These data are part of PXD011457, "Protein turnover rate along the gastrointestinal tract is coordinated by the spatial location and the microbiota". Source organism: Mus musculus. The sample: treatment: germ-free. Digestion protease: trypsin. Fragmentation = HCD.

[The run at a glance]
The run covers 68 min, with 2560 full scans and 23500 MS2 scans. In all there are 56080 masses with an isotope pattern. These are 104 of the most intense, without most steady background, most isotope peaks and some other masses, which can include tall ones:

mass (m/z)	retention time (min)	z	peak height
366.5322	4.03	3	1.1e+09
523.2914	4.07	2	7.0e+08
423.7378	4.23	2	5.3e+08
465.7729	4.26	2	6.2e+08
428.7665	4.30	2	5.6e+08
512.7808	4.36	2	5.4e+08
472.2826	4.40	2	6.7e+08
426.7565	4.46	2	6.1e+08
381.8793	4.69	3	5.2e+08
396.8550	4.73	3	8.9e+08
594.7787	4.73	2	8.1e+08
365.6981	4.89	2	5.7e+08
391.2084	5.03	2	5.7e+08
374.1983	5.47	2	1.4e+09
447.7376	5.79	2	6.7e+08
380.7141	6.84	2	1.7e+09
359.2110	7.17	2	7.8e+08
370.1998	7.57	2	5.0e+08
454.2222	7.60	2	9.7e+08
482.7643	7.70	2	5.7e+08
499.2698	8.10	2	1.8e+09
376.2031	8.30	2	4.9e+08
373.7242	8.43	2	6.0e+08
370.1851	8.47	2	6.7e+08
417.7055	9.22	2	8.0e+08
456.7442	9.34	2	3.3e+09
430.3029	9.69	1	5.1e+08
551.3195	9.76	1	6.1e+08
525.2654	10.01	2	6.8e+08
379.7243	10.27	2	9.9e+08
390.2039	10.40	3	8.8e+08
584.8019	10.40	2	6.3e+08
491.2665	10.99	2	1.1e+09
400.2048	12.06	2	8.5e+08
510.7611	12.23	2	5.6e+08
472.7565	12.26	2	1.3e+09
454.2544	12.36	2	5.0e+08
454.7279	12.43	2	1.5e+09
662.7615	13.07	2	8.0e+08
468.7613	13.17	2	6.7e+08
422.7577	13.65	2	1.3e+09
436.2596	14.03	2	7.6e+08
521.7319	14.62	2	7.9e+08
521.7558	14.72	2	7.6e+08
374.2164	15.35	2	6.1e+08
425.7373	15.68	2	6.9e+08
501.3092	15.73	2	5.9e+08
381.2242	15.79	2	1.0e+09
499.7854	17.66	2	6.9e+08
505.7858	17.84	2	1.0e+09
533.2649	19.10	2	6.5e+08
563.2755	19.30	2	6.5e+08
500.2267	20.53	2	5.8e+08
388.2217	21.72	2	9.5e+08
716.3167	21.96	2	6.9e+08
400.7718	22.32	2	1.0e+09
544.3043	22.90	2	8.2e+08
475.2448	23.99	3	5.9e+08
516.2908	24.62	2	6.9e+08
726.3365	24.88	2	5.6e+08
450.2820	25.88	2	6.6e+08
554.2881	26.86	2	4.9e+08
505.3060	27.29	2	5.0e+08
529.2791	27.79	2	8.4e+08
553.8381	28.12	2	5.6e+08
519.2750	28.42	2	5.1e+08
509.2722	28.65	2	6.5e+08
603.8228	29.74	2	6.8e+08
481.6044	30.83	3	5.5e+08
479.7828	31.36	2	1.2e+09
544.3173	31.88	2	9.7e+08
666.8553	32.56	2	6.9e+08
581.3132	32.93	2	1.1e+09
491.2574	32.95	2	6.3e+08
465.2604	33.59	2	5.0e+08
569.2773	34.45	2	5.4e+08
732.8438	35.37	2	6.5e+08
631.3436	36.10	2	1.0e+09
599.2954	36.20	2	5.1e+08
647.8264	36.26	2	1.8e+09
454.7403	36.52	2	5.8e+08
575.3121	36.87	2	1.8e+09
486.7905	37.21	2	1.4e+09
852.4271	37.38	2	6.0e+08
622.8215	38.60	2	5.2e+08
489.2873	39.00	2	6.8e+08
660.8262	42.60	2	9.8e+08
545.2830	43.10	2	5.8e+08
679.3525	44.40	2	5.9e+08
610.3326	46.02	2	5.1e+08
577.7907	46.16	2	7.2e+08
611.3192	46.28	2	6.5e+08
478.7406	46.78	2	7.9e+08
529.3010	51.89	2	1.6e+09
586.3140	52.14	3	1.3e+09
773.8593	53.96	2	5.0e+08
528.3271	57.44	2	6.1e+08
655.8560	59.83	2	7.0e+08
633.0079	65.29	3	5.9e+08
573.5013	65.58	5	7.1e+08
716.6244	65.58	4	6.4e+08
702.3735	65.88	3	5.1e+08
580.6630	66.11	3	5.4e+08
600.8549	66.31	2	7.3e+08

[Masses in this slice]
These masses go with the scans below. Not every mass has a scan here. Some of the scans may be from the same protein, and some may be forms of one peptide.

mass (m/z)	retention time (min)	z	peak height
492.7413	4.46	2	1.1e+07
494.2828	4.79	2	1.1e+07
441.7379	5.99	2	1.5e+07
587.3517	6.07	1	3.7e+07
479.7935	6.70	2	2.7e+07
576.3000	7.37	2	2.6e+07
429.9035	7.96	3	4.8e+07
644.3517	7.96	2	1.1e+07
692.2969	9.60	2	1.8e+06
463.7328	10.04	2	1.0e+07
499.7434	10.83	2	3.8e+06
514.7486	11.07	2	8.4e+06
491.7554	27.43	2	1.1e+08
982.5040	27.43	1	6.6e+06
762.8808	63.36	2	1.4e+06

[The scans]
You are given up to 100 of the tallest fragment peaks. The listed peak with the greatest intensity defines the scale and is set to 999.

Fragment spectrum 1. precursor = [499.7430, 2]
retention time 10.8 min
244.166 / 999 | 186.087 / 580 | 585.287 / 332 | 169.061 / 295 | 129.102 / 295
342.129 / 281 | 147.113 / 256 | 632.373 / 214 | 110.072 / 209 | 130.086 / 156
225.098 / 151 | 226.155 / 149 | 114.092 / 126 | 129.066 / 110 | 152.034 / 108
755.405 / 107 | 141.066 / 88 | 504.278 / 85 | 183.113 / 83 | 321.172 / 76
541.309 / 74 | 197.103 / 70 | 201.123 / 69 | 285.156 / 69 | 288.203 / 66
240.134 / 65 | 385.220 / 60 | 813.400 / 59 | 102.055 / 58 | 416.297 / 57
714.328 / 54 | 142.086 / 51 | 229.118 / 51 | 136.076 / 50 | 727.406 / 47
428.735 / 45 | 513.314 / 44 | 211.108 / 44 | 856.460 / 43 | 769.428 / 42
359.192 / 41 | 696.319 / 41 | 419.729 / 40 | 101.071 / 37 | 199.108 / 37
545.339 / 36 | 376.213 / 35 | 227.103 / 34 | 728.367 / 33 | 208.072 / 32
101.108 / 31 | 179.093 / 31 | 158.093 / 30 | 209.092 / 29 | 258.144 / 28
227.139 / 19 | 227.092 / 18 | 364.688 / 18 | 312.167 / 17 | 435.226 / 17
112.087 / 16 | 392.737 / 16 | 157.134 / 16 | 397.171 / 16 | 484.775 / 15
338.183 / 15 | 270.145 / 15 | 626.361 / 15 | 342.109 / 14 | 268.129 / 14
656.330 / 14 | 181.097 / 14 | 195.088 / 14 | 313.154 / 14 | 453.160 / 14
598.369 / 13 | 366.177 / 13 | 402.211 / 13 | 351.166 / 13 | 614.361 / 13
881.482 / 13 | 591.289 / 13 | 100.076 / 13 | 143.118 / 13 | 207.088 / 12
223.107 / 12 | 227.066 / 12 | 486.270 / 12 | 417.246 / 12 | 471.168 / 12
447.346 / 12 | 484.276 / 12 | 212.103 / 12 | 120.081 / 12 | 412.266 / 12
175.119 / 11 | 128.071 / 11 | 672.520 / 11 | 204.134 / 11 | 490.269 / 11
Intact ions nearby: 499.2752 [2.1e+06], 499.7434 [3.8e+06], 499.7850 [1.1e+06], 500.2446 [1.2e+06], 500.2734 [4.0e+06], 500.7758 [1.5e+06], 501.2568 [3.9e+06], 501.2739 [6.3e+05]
Call: GQVEPEDPK 0.99
Peak labels: 101.071 = immonium Q; 101.108 = immonium K; 102.055 = immonium E; 129.102 = y1-H2O; 130.086 = y1-NH3; 147.113 = y1; 158.093 = a2; 169.061 = b2-NH3; 186.087 = b2; 199.108 = int(EP-CO); 201.123 = int(VE-CO); 209.092 = int(EP-H2O); 211.108 = int(VE-H2O); 226.155 = y2-H2O; 227.103 = int(EP); 227.139 = y2-NH3; 229.118 = int(VE); 244.166 = y2; 268.129 = b3-NH3; 285.156 = b3; 342.129 = int(PED); 359.192 = y3; 397.171 = b4-NH3; 585.287 = y5; 696.319 = y6-H2O; 714.328 = y6; 813.400 = y7

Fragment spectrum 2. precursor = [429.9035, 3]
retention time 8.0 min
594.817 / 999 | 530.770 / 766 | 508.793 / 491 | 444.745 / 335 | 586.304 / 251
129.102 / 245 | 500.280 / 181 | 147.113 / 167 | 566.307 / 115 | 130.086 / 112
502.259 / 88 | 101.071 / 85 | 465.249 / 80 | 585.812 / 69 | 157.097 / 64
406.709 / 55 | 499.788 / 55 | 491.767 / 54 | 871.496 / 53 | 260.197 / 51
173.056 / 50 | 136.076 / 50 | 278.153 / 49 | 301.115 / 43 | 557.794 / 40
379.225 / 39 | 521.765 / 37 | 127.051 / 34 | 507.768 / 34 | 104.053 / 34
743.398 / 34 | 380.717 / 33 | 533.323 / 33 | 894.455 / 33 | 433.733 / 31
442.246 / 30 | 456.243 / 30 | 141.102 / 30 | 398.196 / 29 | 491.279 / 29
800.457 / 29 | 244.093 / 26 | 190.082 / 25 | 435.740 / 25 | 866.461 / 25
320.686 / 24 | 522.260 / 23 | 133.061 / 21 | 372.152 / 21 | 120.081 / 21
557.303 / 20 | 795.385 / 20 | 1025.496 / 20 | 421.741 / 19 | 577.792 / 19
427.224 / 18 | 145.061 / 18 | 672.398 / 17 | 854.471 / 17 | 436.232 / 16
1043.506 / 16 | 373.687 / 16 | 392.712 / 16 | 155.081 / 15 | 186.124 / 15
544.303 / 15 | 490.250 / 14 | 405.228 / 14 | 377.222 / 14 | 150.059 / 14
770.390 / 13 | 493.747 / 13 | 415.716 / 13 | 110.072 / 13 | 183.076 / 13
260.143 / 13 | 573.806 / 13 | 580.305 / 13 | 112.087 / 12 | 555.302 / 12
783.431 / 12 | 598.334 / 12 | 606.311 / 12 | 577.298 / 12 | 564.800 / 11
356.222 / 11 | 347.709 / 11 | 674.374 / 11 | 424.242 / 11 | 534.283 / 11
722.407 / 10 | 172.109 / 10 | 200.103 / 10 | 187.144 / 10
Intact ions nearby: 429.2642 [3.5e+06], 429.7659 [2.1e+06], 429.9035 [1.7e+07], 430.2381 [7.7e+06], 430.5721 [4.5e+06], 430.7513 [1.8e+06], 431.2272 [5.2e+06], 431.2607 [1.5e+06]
Call: VGDQAQRRVMK 0.99
Peak labels: 101.071 = immonium Q; 104.053 = immonium M; 112.087 = immonium R-NH3; 129.102 = a2; 130.086 = y1-NH3; 145.061 = int(GD-CO); 147.113 = y1; 157.097 = b2; 172.109 = int(QA-CO); 173.056 = int(GD); 200.103 = int(QA); 244.093 = int(DQ); 260.143 = y2-H2O; 278.153 = y2; 301.115 = int(GDQ); 372.152 = int(GDQA); 377.222 = y3; 456.243 = b8++; 500.280 = y8-NH3++; 508.793 = y8++; 533.323 = y4; 557.303 = y9-H2O++; 557.794 = y9-NH3++; 566.307 = y9++; 585.812 = y10-H2O++; 586.304 = y10-NH3++; 594.817 = y10++; 672.398 = y5-NH3; 800.457 = y6-NH3; 871.496 = y7-NH3; 894.455 = b8-NH3

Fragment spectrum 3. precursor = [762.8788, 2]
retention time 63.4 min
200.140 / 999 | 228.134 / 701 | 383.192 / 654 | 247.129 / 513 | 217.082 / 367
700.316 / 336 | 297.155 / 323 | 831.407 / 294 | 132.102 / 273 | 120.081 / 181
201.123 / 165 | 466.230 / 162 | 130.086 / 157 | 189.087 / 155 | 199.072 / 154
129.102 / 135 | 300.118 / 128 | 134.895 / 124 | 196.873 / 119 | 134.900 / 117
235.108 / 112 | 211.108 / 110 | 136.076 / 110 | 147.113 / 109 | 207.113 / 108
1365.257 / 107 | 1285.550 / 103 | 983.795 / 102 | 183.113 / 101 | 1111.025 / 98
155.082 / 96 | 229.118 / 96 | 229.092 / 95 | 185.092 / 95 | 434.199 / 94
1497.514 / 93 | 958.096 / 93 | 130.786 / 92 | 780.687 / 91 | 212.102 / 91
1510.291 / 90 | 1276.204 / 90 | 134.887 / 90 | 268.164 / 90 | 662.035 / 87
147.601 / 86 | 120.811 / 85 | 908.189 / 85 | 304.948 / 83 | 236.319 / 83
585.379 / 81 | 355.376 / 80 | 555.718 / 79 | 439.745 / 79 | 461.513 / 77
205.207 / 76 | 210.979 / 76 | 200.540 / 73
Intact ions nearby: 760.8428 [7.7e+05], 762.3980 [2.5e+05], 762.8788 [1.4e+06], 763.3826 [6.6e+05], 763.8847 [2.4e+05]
Call: unknown

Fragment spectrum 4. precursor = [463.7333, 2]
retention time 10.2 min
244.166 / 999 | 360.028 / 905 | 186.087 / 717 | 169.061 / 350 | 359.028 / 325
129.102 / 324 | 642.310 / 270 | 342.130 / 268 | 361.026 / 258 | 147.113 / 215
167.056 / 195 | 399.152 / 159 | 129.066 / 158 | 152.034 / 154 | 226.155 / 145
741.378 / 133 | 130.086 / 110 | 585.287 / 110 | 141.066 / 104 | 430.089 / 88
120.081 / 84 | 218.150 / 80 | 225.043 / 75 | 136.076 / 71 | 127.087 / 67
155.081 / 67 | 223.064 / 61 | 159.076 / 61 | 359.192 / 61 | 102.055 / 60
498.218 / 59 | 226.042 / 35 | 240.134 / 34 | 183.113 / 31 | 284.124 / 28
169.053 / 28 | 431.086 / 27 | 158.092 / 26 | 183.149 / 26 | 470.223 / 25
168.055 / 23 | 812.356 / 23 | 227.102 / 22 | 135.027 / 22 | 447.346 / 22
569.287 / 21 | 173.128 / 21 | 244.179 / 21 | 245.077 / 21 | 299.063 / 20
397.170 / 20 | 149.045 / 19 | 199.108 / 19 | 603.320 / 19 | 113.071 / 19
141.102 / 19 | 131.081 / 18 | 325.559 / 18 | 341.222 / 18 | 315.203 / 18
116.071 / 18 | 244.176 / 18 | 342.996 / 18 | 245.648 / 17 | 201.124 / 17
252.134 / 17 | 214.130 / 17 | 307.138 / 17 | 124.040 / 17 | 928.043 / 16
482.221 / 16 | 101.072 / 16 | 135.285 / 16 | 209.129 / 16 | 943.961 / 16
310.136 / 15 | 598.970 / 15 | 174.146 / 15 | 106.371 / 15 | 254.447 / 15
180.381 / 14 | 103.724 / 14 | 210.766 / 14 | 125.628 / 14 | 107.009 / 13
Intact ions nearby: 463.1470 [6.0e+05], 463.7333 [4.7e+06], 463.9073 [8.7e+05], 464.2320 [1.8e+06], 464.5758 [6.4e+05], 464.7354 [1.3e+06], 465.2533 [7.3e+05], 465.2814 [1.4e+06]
Call: GQVGPEDPK 0.99
Peak labels: 101.072 = immonium Q; 102.055 = immonium E; 129.102 = y1-H2O; 130.086 = y1-NH3; 147.113 = y1; 158.092 = a2; 169.061 = b2-NH3; 186.087 = b2; 226.155 = y2-H2O; 244.166 = y2; 284.124 = int(GPE); 342.130 = int(PED); 359.192 = y3; 399.152 = int(GPED); 470.223 = y4-H2O; 585.287 = y5; 642.310 = y6; 741.378 = y7

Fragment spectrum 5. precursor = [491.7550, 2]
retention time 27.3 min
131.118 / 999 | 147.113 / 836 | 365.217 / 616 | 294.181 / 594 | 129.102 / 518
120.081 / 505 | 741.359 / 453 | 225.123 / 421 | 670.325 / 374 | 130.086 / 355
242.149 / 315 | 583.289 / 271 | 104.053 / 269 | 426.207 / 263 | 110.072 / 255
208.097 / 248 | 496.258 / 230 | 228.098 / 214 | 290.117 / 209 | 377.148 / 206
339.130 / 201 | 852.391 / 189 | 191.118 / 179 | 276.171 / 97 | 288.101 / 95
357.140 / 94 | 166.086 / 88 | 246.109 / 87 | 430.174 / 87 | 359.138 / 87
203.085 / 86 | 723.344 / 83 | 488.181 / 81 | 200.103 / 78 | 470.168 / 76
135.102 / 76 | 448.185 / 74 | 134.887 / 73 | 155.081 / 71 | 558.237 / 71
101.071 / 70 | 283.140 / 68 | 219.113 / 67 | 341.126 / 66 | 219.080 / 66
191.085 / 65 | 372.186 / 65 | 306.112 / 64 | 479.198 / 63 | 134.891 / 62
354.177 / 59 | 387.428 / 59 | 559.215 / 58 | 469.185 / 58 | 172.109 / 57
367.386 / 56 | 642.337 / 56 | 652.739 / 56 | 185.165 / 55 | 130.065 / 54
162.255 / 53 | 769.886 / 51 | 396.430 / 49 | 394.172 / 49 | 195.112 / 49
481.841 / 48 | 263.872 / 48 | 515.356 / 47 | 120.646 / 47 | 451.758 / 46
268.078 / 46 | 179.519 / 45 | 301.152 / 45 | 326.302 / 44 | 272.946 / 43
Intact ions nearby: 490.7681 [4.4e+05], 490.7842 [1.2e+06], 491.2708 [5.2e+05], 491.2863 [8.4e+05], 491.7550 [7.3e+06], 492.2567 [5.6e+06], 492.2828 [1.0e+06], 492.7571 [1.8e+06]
Call: IQASSMAFK 0.99
Peak labels: 101.071 = immonium Q; 104.053 = immonium M; 120.081 = immonium F; 129.102 = y1-H2O; 130.086 = y1-NH3; 147.113 = y1; 172.109 = int(QA-CO); 191.085 = int(SM-CO); 191.118 = int(AF-CO); 200.103 = int(QA); 203.085 = int(MA); 219.080 = int(SM); 219.113 = int(AF); 225.123 = b2-NH3; 228.098 = int(ASS-H2O); 242.149 = b2; 246.109 = int(ASS); 276.171 = y2-H2O; 283.140 = y5-H2O++; 288.101 = int(SSM-H2O); 290.117 = int(SMA); 294.181 = y2; 306.112 = int(SSM); 365.217 = y3; 377.148 = int(ASSM); 426.207 = y8-H2O++; 496.258 = y4; 583.289 = y5; 670.325 = y6; 723.344 = y7-H2O; 741.359 = y7; 852.391 = y8-NH3

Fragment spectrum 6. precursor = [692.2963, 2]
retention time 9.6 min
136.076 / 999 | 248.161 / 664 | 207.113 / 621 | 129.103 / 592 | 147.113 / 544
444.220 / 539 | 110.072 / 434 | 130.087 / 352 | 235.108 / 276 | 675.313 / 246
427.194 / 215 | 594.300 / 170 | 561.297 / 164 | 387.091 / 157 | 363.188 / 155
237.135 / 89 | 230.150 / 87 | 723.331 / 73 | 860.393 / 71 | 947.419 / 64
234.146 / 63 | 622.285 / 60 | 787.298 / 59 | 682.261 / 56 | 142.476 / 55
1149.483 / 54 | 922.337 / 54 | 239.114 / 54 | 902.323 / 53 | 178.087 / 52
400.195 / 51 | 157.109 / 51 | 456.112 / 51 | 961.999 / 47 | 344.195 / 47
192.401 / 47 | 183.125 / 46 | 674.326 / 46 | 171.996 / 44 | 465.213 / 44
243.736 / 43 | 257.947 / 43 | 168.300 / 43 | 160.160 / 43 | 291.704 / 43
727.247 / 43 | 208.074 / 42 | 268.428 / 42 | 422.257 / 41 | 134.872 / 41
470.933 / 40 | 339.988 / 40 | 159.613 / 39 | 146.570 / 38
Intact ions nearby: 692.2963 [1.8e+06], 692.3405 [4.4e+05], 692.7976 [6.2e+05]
Call: YASDSHTC(+57.02)VDTK 0.99
Peak labels: 110.072 = immonium H; 129.103 = y1-H2O; 130.087 = y1-NH3; 136.076 = immonium Y; 147.113 = y1; 207.113 = a2; 230.150 = y2-H2O; 235.108 = b2; 239.114 = int(HT); 248.161 = y2; 363.188 = y3; 465.213 = y8-H2O++; 622.285 = y5; 723.331 = y6; 860.393 = y7; 922.337 = b8; 947.419 = y8; 1149.483 = y10

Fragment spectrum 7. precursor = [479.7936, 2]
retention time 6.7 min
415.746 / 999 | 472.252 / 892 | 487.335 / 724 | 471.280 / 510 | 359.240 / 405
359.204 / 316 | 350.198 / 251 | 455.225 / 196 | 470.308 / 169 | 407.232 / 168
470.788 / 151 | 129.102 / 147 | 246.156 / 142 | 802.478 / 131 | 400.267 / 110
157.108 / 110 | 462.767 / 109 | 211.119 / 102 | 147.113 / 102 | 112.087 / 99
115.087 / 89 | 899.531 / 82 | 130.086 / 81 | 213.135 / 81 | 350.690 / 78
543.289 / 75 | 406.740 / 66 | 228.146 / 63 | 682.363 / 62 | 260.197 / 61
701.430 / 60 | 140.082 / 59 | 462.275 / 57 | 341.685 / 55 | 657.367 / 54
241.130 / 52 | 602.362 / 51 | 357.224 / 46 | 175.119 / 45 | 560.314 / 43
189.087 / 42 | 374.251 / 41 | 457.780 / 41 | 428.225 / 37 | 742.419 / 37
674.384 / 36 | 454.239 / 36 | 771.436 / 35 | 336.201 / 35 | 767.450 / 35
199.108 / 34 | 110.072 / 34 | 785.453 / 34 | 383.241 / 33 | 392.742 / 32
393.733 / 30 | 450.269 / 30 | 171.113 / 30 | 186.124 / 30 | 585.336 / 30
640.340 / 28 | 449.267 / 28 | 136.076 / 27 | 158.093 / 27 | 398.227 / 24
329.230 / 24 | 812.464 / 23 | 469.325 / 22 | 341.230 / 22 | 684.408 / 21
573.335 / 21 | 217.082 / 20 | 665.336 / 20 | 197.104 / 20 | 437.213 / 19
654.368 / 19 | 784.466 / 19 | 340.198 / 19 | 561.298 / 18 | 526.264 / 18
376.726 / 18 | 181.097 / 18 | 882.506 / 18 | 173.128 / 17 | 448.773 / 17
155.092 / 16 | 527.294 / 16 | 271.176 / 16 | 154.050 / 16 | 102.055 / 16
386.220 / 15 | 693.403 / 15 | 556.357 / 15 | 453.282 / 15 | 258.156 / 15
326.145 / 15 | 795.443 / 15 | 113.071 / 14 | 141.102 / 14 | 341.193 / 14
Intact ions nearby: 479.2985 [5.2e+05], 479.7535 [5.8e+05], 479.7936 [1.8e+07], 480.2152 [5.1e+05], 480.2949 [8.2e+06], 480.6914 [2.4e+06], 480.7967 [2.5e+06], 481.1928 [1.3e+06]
Call: RTVDARLK 0.99
Peak labels: 112.087 = immonium R-NH3; 129.102 = y1-H2O; 130.086 = y1-NH3; 147.113 = y1; 228.146 = int(AR); 241.130 = b2-NH3; 258.156 = b2; 260.197 = y2; 329.230 = a3; 340.198 = b3-NH3; 341.193 = b6-H2O++; 341.230 = int(ARL); 341.685 = b6-NH3++; 350.198 = b6++; 357.224 = b3; 398.227 = b7-NH3++; 406.740 = b7++; 454.239 = b4-H2O; 455.225 = b4-NH3; 469.325 = y4-H2O; 470.308 = y4-NH3; 470.788 = precursor-H2O++; 471.280 = precursor-NH3++; 472.252 = b4; 487.335 = y4; 526.264 = b5-NH3; 543.289 = b5; 585.336 = y5-NH3; 602.362 = y5; 682.363 = b6-NH3; 684.408 = y6-NH3; 701.430 = y6; 784.466 = y7-H2O; 785.453 = y7-NH3; 795.443 = b7-NH3; 802.478 = y7

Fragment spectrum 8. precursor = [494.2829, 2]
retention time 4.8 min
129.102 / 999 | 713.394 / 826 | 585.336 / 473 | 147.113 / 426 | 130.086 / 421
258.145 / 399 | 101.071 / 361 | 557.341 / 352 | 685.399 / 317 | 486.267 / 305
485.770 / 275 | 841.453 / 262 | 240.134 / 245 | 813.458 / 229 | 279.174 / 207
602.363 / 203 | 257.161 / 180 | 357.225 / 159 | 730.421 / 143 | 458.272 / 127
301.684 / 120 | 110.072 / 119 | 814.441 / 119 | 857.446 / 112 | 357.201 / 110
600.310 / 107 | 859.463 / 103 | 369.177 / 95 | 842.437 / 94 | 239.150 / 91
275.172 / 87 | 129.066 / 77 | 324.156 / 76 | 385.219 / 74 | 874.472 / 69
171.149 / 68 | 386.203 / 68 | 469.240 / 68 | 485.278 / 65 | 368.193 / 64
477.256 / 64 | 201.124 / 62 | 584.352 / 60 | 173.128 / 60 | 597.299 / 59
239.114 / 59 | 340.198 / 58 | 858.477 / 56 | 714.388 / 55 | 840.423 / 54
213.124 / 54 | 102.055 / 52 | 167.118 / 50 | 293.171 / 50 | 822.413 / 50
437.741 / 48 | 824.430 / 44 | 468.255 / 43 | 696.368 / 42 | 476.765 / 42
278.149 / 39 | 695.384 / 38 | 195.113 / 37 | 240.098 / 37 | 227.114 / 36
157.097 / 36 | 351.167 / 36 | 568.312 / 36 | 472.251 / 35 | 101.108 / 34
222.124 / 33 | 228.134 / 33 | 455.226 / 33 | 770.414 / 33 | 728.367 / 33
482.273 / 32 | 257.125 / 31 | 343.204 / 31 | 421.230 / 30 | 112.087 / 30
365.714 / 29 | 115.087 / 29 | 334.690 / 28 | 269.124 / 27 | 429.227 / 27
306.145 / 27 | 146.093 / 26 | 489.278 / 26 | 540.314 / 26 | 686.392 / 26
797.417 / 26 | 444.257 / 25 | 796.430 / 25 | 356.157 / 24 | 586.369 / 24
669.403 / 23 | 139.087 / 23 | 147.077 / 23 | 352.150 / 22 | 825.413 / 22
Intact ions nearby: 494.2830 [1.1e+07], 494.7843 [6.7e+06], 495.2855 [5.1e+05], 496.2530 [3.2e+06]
Call: LSREVQQK 0.99
Peak labels: 101.071 = immonium Q; 101.108 = immonium K; 102.055 = immonium E; 112.087 = immonium R-NH3; 129.102 = y1-H2O; 130.086 = y1-NH3; 147.113 = y1; 173.128 = a2; 201.124 = b2; 228.134 = int(VQ); 257.125 = int(QQ); 257.161 = y2-H2O; 258.145 = y2-NH3; 275.172 = y2; 293.171 = b5++; 340.198 = b3-NH3; 357.201 = b6++; 357.225 = b3; 385.219 = y6-H2O++; 386.203 = y3-NH3; 421.230 = b7++; 429.227 = y7-NH3++; 437.741 = y7++; 458.272 = a4; 468.255 = b4-H2O; 469.240 = b4-NH3; 472.251 = int(SREV); 485.278 = precursor-H2O++; 485.770 = precursor-NH3++; 486.267 = b4; 557.341 = a5; 568.312 = b5-NH3; 585.336 = b5; 685.399 = a6; 695.384 = b6-H2O; 696.368 = b6-NH3; 713.394 = b6; 770.414 = y6-NH3; 813.458 = a7; 824.430 = b7-NH3; 841.453 = b7; 857.446 = y7-NH3; 874.472 = y7

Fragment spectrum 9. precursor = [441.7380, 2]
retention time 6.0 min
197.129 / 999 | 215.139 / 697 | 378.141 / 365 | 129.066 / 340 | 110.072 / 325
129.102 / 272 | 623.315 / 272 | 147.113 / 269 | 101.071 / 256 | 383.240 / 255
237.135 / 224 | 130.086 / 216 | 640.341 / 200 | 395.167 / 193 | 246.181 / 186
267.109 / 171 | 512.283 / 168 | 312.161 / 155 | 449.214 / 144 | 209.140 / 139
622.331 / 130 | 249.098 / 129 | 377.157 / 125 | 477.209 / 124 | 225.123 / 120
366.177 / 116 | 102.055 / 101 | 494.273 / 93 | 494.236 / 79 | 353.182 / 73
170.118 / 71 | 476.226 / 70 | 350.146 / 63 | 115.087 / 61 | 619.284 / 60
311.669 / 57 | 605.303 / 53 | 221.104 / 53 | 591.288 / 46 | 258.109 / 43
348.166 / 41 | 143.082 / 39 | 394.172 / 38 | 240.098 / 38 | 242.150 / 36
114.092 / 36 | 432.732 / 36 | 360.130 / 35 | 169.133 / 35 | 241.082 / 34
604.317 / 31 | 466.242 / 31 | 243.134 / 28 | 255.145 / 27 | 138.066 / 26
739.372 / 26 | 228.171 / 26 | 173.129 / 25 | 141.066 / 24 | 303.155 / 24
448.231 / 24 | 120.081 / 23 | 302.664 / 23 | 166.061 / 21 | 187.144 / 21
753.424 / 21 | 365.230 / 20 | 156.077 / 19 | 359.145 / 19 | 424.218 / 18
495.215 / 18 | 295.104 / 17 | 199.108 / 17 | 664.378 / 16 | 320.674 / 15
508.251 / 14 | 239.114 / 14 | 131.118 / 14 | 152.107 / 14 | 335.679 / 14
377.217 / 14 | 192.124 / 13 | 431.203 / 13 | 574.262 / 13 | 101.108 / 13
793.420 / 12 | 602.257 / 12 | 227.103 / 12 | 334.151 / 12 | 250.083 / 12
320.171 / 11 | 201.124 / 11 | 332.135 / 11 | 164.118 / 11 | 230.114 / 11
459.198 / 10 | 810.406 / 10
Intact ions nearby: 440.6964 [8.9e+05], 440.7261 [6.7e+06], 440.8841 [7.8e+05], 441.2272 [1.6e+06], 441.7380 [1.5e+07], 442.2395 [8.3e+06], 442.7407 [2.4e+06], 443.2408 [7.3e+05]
Call: EIQEHVK 0.98
Peak labels: 101.071 = immonium Q; 101.108 = immonium K; 102.055 = a1; 110.072 = immonium H; 129.102 = y1-H2O; 130.086 = y1-NH3; 147.113 = y1; 209.140 = int(HV-CO); 215.139 = a2; 225.123 = b2-H2O; 228.171 = y2-H2O; 230.114 = int(QE-CO); 237.135 = int(HV); 239.114 = int(EH-CO); 240.098 = int(QE-H2O); 242.150 = int(IQ); 243.134 = b2; 246.181 = y2; 249.098 = int(EH-H2O); 258.109 = int(QE); 267.109 = int(EH); 311.669 = y5-H2O++; 312.161 = y5-NH3++; 320.674 = y5++; 348.166 = int(EHV-H2O); 353.182 = b3-H2O; 365.230 = y3-H2O; 366.177 = int(EHV); 377.157 = int(QEH-H2O); 377.217 = y6++; 383.240 = y3; 395.167 = int(QEH); 432.732 = precursor-H2O++; 494.236 = int(QEHV); 494.273 = y4-H2O; 508.251 = int(IQEH); 512.283 = y4; 619.284 = b5-H2O; 622.331 = y5-H2O; 623.315 = y5-NH3; 640.341 = y5; 753.424 = y6

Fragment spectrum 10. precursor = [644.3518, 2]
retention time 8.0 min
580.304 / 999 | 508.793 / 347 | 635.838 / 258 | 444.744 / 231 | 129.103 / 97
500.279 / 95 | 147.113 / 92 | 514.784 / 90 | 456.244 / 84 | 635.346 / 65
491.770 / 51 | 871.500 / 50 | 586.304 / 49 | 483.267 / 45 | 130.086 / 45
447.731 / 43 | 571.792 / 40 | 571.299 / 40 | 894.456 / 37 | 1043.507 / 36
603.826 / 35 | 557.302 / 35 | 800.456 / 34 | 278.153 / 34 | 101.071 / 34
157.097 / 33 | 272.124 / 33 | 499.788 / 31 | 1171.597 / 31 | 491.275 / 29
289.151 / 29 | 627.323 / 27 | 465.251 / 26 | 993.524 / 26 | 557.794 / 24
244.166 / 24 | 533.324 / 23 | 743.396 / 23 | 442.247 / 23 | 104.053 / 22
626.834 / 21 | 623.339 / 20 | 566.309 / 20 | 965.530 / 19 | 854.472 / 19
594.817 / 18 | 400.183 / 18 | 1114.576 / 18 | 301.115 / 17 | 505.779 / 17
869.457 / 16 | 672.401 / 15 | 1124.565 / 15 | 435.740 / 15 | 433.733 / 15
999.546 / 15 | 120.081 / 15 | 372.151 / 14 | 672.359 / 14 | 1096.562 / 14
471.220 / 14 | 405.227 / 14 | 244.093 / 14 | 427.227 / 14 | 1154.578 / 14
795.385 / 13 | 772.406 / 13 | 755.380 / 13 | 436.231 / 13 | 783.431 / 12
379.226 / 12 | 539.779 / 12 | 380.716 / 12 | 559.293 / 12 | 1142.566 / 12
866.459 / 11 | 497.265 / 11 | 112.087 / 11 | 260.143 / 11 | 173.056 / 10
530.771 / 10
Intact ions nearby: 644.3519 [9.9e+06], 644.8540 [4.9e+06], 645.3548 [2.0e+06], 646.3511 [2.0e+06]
Same neutral mass as scan 2, at another charge and at about the same time. The peaks in common include scan 2's b2, b8++, y1, y2, y4, y8++, y9++ and y10++.
Call: VGDQAQRRVMK 0.99
Peak labels: 101.071 = immonium Q; 104.053 = immonium M; 112.087 = immonium R-NH3; 129.103 = a2; 130.086 = y1-NH3; 147.113 = y1; 157.097 = b2; 173.056 = int(GD); 244.093 = int(DQ); 260.143 = y2-H2O; 272.124 = b3; 278.153 = y2; 301.115 = int(GDQ); 372.151 = int(GDQA); 400.183 = b4; 447.731 = b8-NH3++; 456.244 = b8++; 471.220 = b5; 497.265 = b9-NH3++; 500.279 = y8-NH3++; 505.779 = b9++; 508.793 = y8++; 533.324 = y4; 557.302 = y9-H2O++; 557.794 = y9-NH3++; 566.309 = y9++; 571.299 = b10++; 586.304 = y10-NH3++; 594.817 = y10++; 635.346 = precursor-H2O++; 635.838 = precursor-NH3++; 672.401 = y5-NH3; 755.380 = b7; 800.456 = y6-NH3; 871.500 = y7-NH3; 894.456 = b8-NH3; 993.524 = b9-NH3; 999.546 = y8-NH3; 1114.576 = y9-NH3; 1124.565 = b10-NH3; 1171.597 = y10-NH3

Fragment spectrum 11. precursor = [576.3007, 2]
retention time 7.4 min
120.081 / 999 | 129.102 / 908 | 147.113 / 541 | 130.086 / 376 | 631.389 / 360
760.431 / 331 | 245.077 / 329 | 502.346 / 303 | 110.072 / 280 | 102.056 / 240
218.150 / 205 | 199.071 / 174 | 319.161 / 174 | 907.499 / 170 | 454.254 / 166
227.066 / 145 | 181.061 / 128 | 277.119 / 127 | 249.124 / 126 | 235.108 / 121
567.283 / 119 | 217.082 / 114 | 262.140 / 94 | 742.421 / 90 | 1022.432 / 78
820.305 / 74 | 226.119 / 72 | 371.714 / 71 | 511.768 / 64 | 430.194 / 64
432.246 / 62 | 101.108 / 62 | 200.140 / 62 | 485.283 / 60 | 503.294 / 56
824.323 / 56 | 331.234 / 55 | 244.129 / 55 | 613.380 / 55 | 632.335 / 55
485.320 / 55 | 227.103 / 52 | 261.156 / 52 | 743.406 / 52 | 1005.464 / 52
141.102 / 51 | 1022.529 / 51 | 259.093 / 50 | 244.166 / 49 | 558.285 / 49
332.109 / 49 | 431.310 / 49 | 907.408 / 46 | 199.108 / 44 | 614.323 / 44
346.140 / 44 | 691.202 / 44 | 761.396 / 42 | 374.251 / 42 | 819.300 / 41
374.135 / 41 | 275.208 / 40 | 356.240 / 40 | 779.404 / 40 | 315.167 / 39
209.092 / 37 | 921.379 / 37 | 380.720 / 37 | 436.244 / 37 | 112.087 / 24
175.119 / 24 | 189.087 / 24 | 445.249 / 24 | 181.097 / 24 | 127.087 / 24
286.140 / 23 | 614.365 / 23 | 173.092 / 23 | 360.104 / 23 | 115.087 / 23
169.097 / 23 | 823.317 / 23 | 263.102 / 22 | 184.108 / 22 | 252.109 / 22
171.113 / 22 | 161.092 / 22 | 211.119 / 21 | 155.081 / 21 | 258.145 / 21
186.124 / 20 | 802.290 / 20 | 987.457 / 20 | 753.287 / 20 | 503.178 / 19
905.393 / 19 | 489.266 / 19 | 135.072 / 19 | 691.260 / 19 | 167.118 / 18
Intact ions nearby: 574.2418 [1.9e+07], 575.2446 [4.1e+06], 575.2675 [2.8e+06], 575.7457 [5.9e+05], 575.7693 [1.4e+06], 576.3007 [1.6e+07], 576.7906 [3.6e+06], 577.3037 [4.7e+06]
Call: unidentified

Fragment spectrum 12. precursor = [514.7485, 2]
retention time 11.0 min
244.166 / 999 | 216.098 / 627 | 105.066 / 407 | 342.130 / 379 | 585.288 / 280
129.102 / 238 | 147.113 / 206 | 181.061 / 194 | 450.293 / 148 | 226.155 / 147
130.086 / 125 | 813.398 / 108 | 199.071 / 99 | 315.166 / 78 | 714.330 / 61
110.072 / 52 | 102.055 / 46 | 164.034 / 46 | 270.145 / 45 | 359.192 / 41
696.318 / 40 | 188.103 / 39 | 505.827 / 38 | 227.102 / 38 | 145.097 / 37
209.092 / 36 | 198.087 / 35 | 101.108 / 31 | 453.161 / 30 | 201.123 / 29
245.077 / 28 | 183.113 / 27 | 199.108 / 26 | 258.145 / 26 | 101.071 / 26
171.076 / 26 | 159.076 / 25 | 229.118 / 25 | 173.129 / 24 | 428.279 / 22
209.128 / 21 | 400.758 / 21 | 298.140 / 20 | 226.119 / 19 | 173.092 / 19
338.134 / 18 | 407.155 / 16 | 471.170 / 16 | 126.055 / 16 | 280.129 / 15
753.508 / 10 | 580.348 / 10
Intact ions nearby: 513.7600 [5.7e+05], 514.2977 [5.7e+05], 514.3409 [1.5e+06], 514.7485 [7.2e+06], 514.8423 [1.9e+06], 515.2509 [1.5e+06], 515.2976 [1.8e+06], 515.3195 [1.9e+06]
Call: SQVEPEDPK 0.99
Peak labels: 101.071 = immonium Q; 101.108 = immonium K; 102.055 = immonium E; 129.102 = y1-H2O; 130.086 = y1-NH3; 147.113 = y1; 188.103 = a2; 198.087 = b2-H2O; 199.071 = b2-NH3; 199.108 = int(EP-CO); 201.123 = int(VE-CO); 209.092 = int(EP-H2O); 216.098 = b2; 226.155 = y2-H2O; 227.102 = int(EP); 229.118 = int(VE); 244.166 = y2; 245.077 = int(ED); 298.140 = b3-NH3; 315.166 = b3; 342.130 = int(PED); 359.192 = y3; 471.170 = int(EPED); 585.288 = y5; 696.318 = y6-H2O; 714.330 = y6; 813.398 = y7

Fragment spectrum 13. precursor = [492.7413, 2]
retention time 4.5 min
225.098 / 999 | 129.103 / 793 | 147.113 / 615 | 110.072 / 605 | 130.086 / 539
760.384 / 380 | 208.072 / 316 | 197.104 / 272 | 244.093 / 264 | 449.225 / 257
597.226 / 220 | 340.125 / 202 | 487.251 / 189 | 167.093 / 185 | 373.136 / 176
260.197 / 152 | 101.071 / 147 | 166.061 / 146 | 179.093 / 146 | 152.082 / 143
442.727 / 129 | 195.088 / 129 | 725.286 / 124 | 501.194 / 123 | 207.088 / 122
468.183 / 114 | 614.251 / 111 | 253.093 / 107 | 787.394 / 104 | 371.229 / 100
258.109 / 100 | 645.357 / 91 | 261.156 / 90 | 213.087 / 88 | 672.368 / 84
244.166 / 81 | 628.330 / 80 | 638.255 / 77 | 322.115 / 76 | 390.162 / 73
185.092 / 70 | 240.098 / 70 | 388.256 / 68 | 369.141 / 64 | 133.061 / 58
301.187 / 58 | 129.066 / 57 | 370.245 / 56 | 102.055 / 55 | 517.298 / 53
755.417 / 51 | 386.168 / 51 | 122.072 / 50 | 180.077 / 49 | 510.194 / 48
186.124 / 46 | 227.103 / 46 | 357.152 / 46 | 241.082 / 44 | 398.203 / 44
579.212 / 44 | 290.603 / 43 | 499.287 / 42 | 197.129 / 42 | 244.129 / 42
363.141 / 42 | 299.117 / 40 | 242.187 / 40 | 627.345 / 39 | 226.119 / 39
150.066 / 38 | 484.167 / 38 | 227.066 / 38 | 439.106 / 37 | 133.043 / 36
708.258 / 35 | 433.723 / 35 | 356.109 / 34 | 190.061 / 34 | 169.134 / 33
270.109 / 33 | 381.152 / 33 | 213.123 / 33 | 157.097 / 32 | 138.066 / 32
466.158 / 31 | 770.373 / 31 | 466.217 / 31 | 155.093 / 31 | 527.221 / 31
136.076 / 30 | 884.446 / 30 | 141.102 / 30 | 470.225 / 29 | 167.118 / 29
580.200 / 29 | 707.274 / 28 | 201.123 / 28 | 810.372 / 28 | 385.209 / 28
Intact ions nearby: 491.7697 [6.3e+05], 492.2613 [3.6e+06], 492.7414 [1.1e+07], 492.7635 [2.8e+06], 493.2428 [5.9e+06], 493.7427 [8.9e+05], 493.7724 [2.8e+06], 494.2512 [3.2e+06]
Call: SHDQEQLK 0.99
Peak labels: 101.071 = immonium Q; 102.055 = immonium E; 110.072 = immonium H; 129.103 = y1-H2O; 130.086 = y1-NH3; 147.113 = y1; 197.104 = a2; 207.088 = b2-H2O; 225.098 = b2; 240.098 = int(QE-H2O); 242.187 = y2-H2O; 244.093 = int(DQ); 253.093 = int(HD); 258.109 = int(QE); 260.197 = y2; 290.603 = b5-NH3++; 299.117 = b5++; 322.115 = b3-H2O; 340.125 = b3; 370.245 = y3-H2O; 371.229 = y3-NH3; 373.136 = int(DQE); 381.152 = int(HDQ); 386.168 = int(QEQ); 388.256 = y3; 449.225 = y7++; 468.183 = b4; 499.287 = y4-H2O; 501.194 = int(DQEQ); 510.194 = int(HDQE); 517.298 = y4; 579.212 = b5-H2O; 580.200 = b5-NH3; 597.226 = b5; 627.345 = y5-H2O; 628.330 = y5-NH3; 645.357 = y5; 707.274 = b6-H2O; 708.258 = b6-NH3; 725.286 = b6; 760.384 = y6

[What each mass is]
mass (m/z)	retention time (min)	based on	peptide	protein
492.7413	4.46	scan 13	SHDQEQLK	Acsm3
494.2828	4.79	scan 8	LSREVQQK	Tagln2
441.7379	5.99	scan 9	EIQEHVK	Acsm3 (or a close relative)
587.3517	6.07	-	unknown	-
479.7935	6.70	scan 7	RTVDARLK	Actr3
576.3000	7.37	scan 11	unknown	-
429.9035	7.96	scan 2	VGDQAQRRVMK	Actr3
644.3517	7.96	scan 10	VGDQAQRRVMK	Actr3
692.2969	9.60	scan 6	YASDSHTC(+57.02)VDTK	Acsm3
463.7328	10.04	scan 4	GQVGPEDPK	Ogfr
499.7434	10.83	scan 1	GQVEPEDPK	Ogfr
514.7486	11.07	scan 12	SQVEPEDPK	Ogfr
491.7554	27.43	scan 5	IQASSMAFK	Tagln2
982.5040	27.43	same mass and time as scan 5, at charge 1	IQASSMAFK	Tagln2
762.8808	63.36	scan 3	unknown	-

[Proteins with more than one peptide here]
- Scans 1, 4 and 12: 3 peptides of Opioid growth factor receptor (Ogfr, Q99PG2). These scans cover residues 509-526 and 554-562 of its 633 residues.
- Scans 2, 7 and 10: 2 peptides of Actin-related protein 3 (Actr3, Q99JY9). These scans cover residues 43-53 and 341-348 of its 418 residues.
- Scans 5 and 8: 2 peptides of Transgelin-2 (Tagln2, Q9WVA4). These scans cover residues 10-17 and 80-88 of its 199 residues.
- Scans 6, 9 and 13: 3 peptides of Acyl-coenzyme A synthetase ACSM3, mitochondrial (Acsm3, Q3UNX5). These scans cover residues 208-219, 526-533 and 535-541 of its 580 residues. 1 of the peptides could also come from a close relative.